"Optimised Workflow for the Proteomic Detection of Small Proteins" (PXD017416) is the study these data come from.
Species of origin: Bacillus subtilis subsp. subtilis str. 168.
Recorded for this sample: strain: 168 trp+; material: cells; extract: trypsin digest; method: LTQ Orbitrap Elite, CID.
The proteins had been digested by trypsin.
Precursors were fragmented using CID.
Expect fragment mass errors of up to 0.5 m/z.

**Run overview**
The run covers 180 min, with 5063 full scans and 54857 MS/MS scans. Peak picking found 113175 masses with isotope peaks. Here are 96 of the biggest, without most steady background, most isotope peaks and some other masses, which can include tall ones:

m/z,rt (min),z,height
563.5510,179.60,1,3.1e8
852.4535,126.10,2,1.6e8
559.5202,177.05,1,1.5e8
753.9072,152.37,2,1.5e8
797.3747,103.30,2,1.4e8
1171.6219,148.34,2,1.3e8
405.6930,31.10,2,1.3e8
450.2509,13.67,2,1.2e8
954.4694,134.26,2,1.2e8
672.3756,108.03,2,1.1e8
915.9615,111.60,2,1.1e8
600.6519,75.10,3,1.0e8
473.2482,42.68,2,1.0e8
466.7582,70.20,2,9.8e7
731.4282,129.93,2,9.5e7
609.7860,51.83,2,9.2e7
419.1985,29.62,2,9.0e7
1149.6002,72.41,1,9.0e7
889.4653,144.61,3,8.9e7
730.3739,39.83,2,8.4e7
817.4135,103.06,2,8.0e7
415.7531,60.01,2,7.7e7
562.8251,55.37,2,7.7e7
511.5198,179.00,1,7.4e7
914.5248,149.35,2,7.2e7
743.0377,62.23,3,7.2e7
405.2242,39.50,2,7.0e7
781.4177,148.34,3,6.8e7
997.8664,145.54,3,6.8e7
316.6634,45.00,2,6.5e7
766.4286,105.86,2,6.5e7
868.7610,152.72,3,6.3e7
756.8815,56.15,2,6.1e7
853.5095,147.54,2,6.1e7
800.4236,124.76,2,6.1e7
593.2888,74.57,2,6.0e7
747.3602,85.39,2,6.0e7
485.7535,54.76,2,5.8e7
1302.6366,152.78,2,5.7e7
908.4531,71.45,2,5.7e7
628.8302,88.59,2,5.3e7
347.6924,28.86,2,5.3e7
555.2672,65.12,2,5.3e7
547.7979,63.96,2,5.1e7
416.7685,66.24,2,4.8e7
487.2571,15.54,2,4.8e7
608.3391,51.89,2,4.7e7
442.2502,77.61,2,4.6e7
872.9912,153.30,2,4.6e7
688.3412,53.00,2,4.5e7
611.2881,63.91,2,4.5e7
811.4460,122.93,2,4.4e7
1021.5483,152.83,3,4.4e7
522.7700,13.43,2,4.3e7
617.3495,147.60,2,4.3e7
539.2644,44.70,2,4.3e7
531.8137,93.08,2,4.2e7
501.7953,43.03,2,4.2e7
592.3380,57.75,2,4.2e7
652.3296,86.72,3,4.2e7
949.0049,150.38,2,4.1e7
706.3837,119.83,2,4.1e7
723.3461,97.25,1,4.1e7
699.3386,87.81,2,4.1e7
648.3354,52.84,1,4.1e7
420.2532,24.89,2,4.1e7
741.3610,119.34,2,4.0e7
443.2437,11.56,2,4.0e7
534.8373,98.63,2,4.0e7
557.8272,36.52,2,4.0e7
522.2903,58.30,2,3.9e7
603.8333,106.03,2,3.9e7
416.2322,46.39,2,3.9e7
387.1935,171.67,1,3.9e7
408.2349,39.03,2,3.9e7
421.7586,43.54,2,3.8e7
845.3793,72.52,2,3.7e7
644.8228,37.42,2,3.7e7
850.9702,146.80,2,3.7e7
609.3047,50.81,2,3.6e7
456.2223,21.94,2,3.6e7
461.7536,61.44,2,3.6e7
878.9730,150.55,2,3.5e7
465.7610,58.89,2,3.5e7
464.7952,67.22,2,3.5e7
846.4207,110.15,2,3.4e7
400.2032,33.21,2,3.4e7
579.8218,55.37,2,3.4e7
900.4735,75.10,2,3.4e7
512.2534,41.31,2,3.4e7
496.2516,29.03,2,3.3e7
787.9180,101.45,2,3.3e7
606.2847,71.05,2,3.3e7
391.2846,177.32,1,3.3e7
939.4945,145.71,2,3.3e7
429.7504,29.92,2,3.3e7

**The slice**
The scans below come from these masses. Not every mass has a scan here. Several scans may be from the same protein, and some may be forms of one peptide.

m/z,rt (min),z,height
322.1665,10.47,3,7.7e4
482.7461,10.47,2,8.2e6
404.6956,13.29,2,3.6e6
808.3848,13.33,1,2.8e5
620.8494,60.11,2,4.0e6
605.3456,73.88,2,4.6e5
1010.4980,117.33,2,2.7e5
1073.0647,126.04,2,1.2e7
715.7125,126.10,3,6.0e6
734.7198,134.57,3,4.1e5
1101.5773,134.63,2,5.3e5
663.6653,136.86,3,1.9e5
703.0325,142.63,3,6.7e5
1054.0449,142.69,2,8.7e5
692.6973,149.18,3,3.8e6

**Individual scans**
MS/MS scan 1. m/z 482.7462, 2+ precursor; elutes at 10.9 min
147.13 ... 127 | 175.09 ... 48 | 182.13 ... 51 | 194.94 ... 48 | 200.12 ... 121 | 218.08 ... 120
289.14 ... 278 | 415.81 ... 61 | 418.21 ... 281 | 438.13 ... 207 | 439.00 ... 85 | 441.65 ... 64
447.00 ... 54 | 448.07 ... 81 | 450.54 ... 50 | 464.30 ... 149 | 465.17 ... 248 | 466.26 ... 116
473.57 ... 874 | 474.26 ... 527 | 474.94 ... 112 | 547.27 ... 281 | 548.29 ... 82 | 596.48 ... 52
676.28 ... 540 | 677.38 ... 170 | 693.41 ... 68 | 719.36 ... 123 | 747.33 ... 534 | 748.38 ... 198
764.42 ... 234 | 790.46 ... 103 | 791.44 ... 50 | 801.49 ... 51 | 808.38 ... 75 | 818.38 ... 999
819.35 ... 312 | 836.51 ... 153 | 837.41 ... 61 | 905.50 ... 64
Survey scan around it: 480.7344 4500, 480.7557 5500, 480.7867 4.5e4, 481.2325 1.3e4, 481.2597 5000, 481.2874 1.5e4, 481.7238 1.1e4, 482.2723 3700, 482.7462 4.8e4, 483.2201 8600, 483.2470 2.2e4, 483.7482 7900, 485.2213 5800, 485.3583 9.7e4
Ranked matches:
#1 RFNEEAAK (prob. 99%)
Source protein: Thiol peroxidase (tpx, P80864)
What each peak is: 818.38 is b7, 473.57 is prec-H2O 2+, 676.28 is b5, 747.33 is b6, 819.35 is b7 M+1, 418.21 is b3 or y4, 547.27 is y5 or b4, 289.14 is y3, 748.38 is b6 M+1, 677.38 is b5 M+1, 147.13 is y1, 719.36 is a6, 200.12 is y2-H2O, 218.08 is y2, 790.46 is y7-H2O or a7, 808.38 is y7

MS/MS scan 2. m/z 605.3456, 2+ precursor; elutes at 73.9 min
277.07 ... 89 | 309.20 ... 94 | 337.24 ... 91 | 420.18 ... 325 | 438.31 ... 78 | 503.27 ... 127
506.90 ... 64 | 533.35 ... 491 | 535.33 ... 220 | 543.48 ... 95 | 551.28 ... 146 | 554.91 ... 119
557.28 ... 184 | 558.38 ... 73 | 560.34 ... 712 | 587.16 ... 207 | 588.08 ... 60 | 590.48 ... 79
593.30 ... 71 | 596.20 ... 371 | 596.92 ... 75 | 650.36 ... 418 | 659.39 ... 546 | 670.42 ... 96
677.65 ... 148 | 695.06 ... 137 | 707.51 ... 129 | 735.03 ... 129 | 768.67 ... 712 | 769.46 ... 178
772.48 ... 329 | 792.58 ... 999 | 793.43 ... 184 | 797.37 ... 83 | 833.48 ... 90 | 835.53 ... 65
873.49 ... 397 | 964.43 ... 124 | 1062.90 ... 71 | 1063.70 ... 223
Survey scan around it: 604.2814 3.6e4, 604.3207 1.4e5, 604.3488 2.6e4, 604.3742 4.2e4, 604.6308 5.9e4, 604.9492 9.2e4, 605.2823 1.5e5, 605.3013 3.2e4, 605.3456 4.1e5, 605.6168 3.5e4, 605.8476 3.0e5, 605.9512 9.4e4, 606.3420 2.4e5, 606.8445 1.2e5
Ranked matches:
#1 (+26.02)-GGPVTLVGQEVK (prob. 85%)
Source protein: Thiol peroxidase (tpx, P80864)
What each peak is: 560.34 is y5, 659.39 is y6, 533.35 is b6-H2O, 650.36 is b7, 873.49 is y8, 596.20 is prec-H2O 2+, 772.48 is y7, 420.18 is b5-H2O, 1063.70 is b11, 535.33 is y10 2+, 551.28 is b6, 707.51 is b8, 503.27 is y4, 964.43 is b10, 554.91 is y11-H2O 2+, 309.20 is a4, 337.24 is b4, 438.31 is b5, 835.53 is b9

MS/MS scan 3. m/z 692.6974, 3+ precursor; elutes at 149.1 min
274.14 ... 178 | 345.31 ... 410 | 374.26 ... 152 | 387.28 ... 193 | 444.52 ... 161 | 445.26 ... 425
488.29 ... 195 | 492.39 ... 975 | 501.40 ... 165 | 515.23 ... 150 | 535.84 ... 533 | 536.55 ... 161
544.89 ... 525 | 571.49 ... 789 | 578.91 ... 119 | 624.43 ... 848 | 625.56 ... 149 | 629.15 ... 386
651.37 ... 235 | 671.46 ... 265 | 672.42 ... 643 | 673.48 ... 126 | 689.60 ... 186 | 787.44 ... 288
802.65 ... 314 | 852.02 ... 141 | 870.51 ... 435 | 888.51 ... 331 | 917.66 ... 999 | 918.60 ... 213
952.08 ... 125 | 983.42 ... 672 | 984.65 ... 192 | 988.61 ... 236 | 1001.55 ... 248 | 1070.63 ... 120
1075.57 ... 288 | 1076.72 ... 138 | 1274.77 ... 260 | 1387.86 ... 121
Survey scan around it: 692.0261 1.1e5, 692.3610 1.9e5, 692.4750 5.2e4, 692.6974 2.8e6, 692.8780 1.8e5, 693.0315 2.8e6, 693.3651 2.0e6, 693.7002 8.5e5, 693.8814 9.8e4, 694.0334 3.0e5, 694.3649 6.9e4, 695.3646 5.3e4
Ranked matches:
#1 (+26.02)-LGDVNVYTISADLPFAQAR (prob. 70%)
Source protein: Thiol peroxidase (tpx, P80864), if the peptide is right
What each peak is: 917.66 is y8, 492.39 is b9-H2O 2+, 624.43 is b6, 571.49 is b11-H2O 2+, 672.42 is y6-NH3, 535.84 is b10-H2O 2+, 544.89 is b10 2+, 870.51 is b8-H2O, 445.26 is y4, 345.31 is y6 2+, 629.15 is b12-H2O 2+, 888.51 is b8, 802.65 is y7, 787.44 is b7, 1075.57 is y10, 671.46 is y6-H2O, 1274.77 is b12, 1001.55 is b9, 988.61 is y9, 918.60 is y8 M+1, 689.60 is y6, 501.40 is b9 2+, 374.26 is y3, 625.56 is b6 M+1, 852.02 is b16 2+, 1076.72 is y10 M+1, 673.48 is y6-NH3 M+1, 1387.86 is b13, 1070.63 is b10-H2O

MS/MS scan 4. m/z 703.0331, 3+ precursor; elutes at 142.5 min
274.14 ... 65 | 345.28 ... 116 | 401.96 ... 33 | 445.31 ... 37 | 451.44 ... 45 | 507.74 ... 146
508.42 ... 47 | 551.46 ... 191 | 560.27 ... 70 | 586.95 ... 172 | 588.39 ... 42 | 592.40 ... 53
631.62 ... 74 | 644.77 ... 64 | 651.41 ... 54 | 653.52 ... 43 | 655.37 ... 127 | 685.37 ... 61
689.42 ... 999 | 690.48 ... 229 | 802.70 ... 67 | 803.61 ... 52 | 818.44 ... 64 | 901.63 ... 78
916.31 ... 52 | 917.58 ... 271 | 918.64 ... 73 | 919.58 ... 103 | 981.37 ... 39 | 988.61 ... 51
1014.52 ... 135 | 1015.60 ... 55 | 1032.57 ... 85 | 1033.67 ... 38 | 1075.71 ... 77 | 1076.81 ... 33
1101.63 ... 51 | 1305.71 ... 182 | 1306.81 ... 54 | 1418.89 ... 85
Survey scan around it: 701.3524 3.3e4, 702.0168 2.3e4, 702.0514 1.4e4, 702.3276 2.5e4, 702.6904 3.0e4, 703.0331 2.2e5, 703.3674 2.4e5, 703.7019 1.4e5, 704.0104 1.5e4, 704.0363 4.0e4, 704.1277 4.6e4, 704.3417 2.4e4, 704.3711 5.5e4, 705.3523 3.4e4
Ranked matches:
#1 (+57.02)-LGDVNVYTISADLPFAQAR (prob. 65%)
Source protein: Thiol peroxidase (tpx, P80864), if the peptide is right
What each peak is: 689.42 is y6, 917.58 is y8, 690.48 is y6 M+1, 551.46 is b10-H2O 2+, 1305.71 is b12, 586.95 is b11-H2O 2+, 507.74 is b9-H2O 2+, 1014.52 is b9-H2O, 655.37 is b6, 345.28 is y6 2+, 919.58 is b8, 1032.57 is b9, 1418.89 is b13, 1075.71 is y10, 918.64 is y8 M+1, 560.27 is b10 2+, 818.44 is b7, 1306.81 is b12 M+1, 592.40 is y5, 988.61 is y9, 1101.63 is b10-H2O, 653.52 is b12 2+, 1033.67 is b9 M+1, 445.31 is y4, 1076.81 is y10 M+1, 401.96 is y7 2+

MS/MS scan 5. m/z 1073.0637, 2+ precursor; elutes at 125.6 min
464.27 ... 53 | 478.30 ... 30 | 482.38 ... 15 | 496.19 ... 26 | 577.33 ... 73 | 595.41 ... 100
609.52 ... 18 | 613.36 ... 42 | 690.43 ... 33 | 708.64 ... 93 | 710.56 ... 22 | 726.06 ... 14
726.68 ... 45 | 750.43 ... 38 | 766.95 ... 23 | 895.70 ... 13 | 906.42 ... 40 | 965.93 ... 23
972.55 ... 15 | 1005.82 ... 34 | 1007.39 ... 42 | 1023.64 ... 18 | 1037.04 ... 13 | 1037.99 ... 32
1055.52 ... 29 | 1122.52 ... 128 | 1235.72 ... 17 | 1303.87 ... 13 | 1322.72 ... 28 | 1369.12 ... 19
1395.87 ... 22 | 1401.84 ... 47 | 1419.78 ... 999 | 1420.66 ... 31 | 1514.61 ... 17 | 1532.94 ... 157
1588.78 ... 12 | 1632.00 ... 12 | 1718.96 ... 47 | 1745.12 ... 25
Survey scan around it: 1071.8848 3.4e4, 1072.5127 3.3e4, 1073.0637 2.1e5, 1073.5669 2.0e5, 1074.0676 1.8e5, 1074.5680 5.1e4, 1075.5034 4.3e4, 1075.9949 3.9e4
Ranked matches:
#1 VTIISVIPSIDTGVC(+57.02)DAQTR (prob. 99%)
Source protein: Thiol peroxidase (tpx, P80864)
What each peak is: 1419.78 is y13, 1532.94 is y14, 1122.52 is y10, 595.41 is b6-H2O, 708.64 is b7-H2O, 1401.84 is y13-H2O, 1718.96 is y16, 726.68 is b7, 613.36 is b6, 1007.39 is y9, 906.42 is y8, 750.43 is y6, 1005.82 is b10-H2O, 1420.66 is y13 M+1, 1322.72 is y12, 766.95 is y14 2+, 710.56 is y13 2+, 1395.87 is b14

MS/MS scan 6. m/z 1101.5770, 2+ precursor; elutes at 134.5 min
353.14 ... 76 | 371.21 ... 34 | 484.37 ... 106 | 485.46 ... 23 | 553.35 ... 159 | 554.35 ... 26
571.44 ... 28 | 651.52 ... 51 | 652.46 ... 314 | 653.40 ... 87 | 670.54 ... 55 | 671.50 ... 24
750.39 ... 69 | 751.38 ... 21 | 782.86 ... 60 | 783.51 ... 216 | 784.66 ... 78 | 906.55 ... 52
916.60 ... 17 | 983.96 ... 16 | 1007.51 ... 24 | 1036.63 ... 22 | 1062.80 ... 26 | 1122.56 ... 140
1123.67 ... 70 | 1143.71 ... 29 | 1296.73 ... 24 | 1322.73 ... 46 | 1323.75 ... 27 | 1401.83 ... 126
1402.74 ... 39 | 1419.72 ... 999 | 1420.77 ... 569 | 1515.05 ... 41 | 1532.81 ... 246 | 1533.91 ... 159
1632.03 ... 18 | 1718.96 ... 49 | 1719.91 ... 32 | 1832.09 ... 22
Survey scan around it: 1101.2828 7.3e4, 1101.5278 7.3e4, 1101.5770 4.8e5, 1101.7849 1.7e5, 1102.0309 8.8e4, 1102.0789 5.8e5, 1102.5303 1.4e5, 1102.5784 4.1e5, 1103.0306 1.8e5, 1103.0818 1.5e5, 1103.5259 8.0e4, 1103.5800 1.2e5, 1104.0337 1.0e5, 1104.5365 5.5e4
Relative to scan 5, this peptide measures about 57.03 Da heavier. Shared peaks include that scan's y6, y8, y9, y10, y12, y13, y14 and y16. Moved by the same mass: scan 5's b6 to 670.54, b7 to 783.51.
Ranked matches:
#1 (+57.02)-VTIISVIPSIDTGVC(+57.02)DAQTR (prob. 60%)
Source protein: Thiol peroxidase (tpx, P80864), if the peptide is right
What each peak is: 1419.72 is y13, 1420.77 is y13 M+1, 652.46 is b6-H2O, 1532.81 is y14, 783.51 is b7, 553.35 is b5-H2O, 1533.91 is y14 M+1, 1122.56 is y10, 1401.83 is y13-H2O, 484.37 is b4, 653.40 is b6-H2O M+1, 784.66 is b7 M+1, 353.14 is b3-H2O, 1123.67 is y10 M+1, 750.39 is y6, 670.54 is b6, 906.55 is y8, 1718.96 is y16, 1322.73 is y12, 371.21 is b3, 1719.91 is y16 M+1, 571.44 is b5, 1323.75 is y12 M+1, 554.35 is b5-H2O M+1, 1062.80 is b10-H2O, 1007.51 is y9, 1296.73 is b12, 671.50 is b6 M+1, 485.46 is b4 M+1, 1832.09 is y17, 751.38 is y6 M+1

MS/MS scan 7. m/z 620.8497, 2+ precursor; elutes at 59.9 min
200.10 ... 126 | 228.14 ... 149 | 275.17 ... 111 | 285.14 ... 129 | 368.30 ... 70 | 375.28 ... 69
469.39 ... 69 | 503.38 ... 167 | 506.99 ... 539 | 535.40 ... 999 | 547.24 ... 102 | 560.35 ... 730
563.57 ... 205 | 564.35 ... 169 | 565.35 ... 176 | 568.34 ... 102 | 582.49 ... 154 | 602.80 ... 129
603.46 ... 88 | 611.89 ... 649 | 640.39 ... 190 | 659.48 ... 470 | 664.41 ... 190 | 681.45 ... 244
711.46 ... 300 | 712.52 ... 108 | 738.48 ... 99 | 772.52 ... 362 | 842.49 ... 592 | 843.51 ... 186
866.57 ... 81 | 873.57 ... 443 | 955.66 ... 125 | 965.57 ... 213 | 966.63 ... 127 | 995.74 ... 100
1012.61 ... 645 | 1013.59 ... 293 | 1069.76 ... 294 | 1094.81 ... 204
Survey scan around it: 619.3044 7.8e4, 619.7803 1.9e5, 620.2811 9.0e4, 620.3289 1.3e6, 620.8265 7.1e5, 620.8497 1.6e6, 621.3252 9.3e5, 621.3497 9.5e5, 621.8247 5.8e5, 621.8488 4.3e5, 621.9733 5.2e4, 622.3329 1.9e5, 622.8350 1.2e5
Compared with scan 2, this peptide measures about 31.01 Da heavier. Shared peaks include that scan's y4, y5, y6, y7, y8 and y10 2+. Moved by the same mass: that scan's b4 to 368.30, b5 to 469.39, b6 to 582.49, b7 to 681.45, b8 to 738.48.
Ranked matches:
#1 (+57.02)-GGPVTLVGQEVK (prob. 80%)
Source protein: Thiol peroxidase (tpx, P80864), if the peptide is right
What each peak is: 535.40 is y10 2+, 560.35 is y5, 611.89 is prec-H2O 2+, 659.48 is y6, 873.57 is y8, 772.52 is y7, 1069.76 is y10, 681.45 is b7, 1094.81 is b11, 503.38 is y4, 582.49 is b6, 955.66 is y9-NH3, 995.74 is b10, 738.48 is b8, 866.57 is b9, 368.30 is b4, 375.28 is y3, 469.39 is b5

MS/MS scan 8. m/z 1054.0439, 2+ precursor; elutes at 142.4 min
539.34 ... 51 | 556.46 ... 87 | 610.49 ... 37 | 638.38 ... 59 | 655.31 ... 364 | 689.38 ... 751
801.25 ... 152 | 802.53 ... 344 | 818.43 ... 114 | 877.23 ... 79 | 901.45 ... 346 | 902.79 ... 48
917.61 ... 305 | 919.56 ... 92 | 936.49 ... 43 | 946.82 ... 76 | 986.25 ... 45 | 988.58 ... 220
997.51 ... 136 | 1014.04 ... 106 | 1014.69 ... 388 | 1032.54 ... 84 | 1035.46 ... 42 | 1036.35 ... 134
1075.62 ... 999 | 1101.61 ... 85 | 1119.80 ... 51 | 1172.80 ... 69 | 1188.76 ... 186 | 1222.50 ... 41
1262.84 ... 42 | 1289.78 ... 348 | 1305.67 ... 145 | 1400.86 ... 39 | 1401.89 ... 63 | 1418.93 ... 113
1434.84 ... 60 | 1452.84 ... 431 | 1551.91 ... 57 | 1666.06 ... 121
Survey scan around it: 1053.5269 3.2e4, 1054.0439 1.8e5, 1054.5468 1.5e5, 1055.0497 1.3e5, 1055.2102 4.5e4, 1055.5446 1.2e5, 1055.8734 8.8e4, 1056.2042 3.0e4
Ranked matches:
#1 LGD(+57.02)VNVYTISADLPFAQAR (prob. 30%)
#2 (+57.02)-LGDVNVYTISADLPFAQAR (prob. 10%)
The fragments leave the site open.
Source protein: Thiol peroxidase (tpx, P80864), if the peptide is right
What each peak is for the first candidate: 1075.62 is y10, 689.38 is y6, 1452.84 is y13, 1014.69 is b9-H2O, 655.31 is b6, 1289.78 is y12, 901.45 is b8-H2O, 802.53 is y7, 917.61 is y8, 988.58 is y9, 1188.76 is y11, 1305.67 is b12, 997.51 is y18 2+, 1666.06 is y15, 818.43 is b7, 1418.93 is b13, 919.56 is b8, 556.46 is b5, 1101.61 is b10-H2O, 1032.54 is b9, 1172.80 is b11-H2O, 1401.89 is b13-NH3, 1434.84 is y13-H2O, 638.38 is b6-NH3, 1551.91 is y14, 1119.80 is b10, 539.34 is b5-NH3, 1400.86 is b13-H2O

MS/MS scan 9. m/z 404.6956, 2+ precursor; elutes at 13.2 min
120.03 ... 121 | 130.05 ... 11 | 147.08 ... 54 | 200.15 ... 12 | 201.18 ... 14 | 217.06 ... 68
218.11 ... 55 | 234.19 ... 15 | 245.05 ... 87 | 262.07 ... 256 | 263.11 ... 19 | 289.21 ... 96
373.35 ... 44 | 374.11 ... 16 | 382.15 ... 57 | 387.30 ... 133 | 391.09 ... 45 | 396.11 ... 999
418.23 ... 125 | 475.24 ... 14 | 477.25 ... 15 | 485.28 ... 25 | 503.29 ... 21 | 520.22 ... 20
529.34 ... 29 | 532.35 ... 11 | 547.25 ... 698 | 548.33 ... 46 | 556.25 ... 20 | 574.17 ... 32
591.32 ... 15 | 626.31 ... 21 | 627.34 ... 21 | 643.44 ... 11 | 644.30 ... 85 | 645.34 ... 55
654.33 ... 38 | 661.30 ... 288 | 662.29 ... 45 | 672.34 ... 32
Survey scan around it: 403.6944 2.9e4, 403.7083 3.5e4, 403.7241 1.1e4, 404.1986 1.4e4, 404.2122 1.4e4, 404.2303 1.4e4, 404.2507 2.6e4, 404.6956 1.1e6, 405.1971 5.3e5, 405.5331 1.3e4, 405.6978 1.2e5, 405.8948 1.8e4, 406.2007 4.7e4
Against scan 1, this peptide measures about 156.10 Da lighter. Recurring here: scan 1's y1, y2 and y3. Moved by the same mass: scan 1's b5 to 520.22 (b4 here), b7 to 662.29 (b6 here).
Ranked matches:
#1 FNEEAAK (prob. 99%)
Source protein: Thiol peroxidase (tpx, P80864)
What each peak is: 547.25 is y5, 661.30 is y6, 262.07 is b2, 418.23 is y4, 289.21 is y3, 245.05 is b2-NH3, 644.30 is y6-NH3 or b6-H2O, 218.11 is y2, 147.08 is y1, 548.33 is y5 M+1, 391.09 is b3, 662.29 is b6, 574.17 is b5-NH3, 529.34 is y5-H2O, 503.29 is b4-NH3, 520.22 is b4

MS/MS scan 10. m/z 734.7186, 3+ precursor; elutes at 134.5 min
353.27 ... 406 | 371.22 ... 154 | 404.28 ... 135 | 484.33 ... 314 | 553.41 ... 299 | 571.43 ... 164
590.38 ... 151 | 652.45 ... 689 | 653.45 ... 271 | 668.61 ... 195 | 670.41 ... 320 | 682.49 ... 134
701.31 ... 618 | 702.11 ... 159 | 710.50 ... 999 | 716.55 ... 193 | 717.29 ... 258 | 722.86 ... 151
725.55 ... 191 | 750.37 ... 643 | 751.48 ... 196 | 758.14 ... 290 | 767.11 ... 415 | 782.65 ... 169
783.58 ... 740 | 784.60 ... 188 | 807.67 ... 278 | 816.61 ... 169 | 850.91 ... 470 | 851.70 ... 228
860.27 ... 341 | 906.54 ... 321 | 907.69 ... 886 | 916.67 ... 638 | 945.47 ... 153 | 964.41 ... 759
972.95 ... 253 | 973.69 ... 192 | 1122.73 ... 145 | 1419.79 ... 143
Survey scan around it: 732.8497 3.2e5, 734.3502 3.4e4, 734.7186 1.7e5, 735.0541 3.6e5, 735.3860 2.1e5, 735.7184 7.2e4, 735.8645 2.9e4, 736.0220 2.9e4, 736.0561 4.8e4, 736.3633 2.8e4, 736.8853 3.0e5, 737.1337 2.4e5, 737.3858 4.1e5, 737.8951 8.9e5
Relative to scan 5, the neutral mass is about 57.02 Da heavier. Shared peaks include scan 5's y6, y8, y13, y13 2+ and y14 2+. Moved by the same mass: that scan's b6 to 670.41, b7 to 783.58.
Ranked matches:
#1 (+57.02)-VTIISVIPSIDTGVC(+57.02)DAQTR (prob. 70%)
Source protein: Thiol peroxidase (tpx, P80864), if the peptide is right
What each peak is: 710.50 is y13 2+, 907.69 is y17-H2O 2+, 964.41 is b18 2+, 783.58 is b7, 652.45 is b6-H2O, 750.37 is y6, 916.67 is y17 2+, 767.11 is y14 2+, 353.27 is b3-H2O, 860.27 is y16 2+, 906.54 is y8, 670.41 is b6, 484.33 is b4, 553.41 is b5-H2O, 758.14 is y14-H2O 2+, 653.45 is b6-H2O M+1, 972.95 is y18 2+, 751.48 is y6 M+1, 668.61 is b13-H2O 2+, 784.60 is b7 M+1, 816.61 is y15 2+, 571.43 is b5, 371.22 is b3, 590.38 is y5, 1419.79 is y13, 404.28 is y3

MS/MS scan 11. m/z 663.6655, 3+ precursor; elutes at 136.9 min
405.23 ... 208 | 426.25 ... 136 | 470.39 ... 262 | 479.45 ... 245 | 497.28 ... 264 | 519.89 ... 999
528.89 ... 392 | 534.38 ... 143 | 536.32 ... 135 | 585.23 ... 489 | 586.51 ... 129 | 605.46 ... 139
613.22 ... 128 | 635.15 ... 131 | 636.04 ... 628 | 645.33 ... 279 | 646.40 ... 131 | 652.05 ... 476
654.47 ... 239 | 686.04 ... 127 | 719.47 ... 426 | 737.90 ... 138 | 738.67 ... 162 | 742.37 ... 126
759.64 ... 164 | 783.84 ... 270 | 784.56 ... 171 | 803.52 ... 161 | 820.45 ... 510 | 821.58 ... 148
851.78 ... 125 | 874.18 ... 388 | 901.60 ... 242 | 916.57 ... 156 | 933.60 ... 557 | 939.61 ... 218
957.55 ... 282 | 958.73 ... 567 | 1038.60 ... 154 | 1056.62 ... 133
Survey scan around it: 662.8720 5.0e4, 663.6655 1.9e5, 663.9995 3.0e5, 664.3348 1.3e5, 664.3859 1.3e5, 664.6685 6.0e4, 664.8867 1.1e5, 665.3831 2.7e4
Ranked matches:
#1 (+26.02)-VGDQAPDFTVLTNSLEEK (prob. 35%)
Source protein: Thiol peroxidase (tpx, P80864), if the peptide is right
What each peak is: 519.89 is b10-H2O 2+, 636.04 is b12 2+, 933.60 is y8, 820.45 is y7, 585.23 is b11 2+, 719.47 is y6, 528.89 is b10 2+, 957.55 is b9, 497.28 is b5, 470.39 is b9-H2O 2+, 479.45 is b9 2+, 405.23 is y3, 916.57 is y8-NH3, 1038.60 is b10-H2O, 821.58 is y7 M+1, 605.46 is y5, 426.25 is b4, 1056.62 is b10

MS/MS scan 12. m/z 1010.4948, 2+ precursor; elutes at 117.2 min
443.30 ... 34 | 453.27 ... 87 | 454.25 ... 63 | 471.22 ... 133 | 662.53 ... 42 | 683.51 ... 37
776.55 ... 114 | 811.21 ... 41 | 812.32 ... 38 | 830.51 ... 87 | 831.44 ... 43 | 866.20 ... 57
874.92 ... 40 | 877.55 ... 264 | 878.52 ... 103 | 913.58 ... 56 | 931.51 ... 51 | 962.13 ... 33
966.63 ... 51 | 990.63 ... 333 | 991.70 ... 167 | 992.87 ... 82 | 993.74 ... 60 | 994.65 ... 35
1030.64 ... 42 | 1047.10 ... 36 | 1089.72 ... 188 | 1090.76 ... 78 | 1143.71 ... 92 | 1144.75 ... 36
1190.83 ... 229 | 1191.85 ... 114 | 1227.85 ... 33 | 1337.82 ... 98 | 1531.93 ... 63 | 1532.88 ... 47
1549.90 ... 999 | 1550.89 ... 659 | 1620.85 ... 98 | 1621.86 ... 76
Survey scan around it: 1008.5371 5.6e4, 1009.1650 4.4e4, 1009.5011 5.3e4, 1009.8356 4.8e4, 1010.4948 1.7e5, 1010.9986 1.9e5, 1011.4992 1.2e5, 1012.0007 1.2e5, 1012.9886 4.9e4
Ranked matches:
#1 VGDQAPDFTVLTNSLE(+57.02)EK (prob. 35%)
#2 VGDQAPDFTVLTNSLEE(+57.02)K (prob. 35%)
The fragments leave the site open.
Source protein: Thiol peroxidase (tpx, P80864), if the peptide is right
What each peak is for the first candidate: 1549.90 is y13, 1550.89 is y13 M+1, 990.63 is y8, 877.55 is y7, 1190.83 is y10, 1089.72 is y9, 991.70 is y8 M+1, 471.22 is b5, 1191.85 is y10 M+1, 776.55 is y6, 878.52 is y7 M+1, 1337.82 is y11, 1620.85 is y14, 1143.71 is b11, 830.51 is b8, 453.27 is b5-H2O, 1090.76 is y9 M+1, 1621.86 is y14 M+1, 1531.93 is y13-H2O, 866.20 is y15-H2O 2+, 913.58 is b9-H2O, 931.51 is b9, 831.44 is b8 M+1, 662.53 is y5, 1030.64 is b10, 811.21 is y14 2+, 683.51 is b7, 1144.75 is b11 M+1, 443.30 is a5, 1227.85 is b12-NH3

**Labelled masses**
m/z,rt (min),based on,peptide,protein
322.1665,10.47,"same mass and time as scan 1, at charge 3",RFNEEAAK,tpx
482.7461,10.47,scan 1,RFNEEAAK,tpx
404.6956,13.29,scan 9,FNEEAAK,tpx
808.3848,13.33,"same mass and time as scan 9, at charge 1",FNEEAAK,tpx
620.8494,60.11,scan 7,(+57.02)-GGPVTLVGQEVK (uncertain),"tpx, if the peptide is right"
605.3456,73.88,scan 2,(+26.02)-GGPVTLVGQEVK,tpx
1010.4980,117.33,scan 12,VGDQAPDFTVLTNSLE(+57.02)EK (only a guess),"tpx, if the peptide is right"
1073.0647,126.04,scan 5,VTIISVIPSIDTGVC(+57.02)DAQTR,tpx
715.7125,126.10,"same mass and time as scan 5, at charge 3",VTIISVIPSIDTGVC(+57.02)DAQTR,tpx
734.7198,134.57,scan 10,(+57.02)-VTIISVIPSIDTGVC(+57.02)DAQTR (uncertain),"tpx, if the peptide is right"
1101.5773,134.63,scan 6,(+57.02)-VTIISVIPSIDTGVC(+57.02)DAQTR (uncertain),"tpx, if the peptide is right"
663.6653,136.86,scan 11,(+26.02)-VGDQAPDFTVLTNSLEEK (only a guess),"tpx, if the peptide is right"
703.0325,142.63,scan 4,(+57.02)-LGDVNVYTISADLPFAQAR (uncertain),"tpx, if the peptide is right"
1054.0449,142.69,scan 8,LGD(+57.02)VNVYTISADLPFAQAR (only a guess),"tpx, if the peptide is right"
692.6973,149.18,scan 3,(+26.02)-LGDVNVYTISADLPFAQAR (uncertain),"tpx, if the peptide is right"

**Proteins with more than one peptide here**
- Scans 1, 2, 5 and 9: 4 peptides of Thiol peroxidase (tpx, P80864). These scans cover residues 8-19 and 46-73 of its 167 residues. Scans 3, 4, 6, 7, 8, 10, 11 and 12 may belong here too.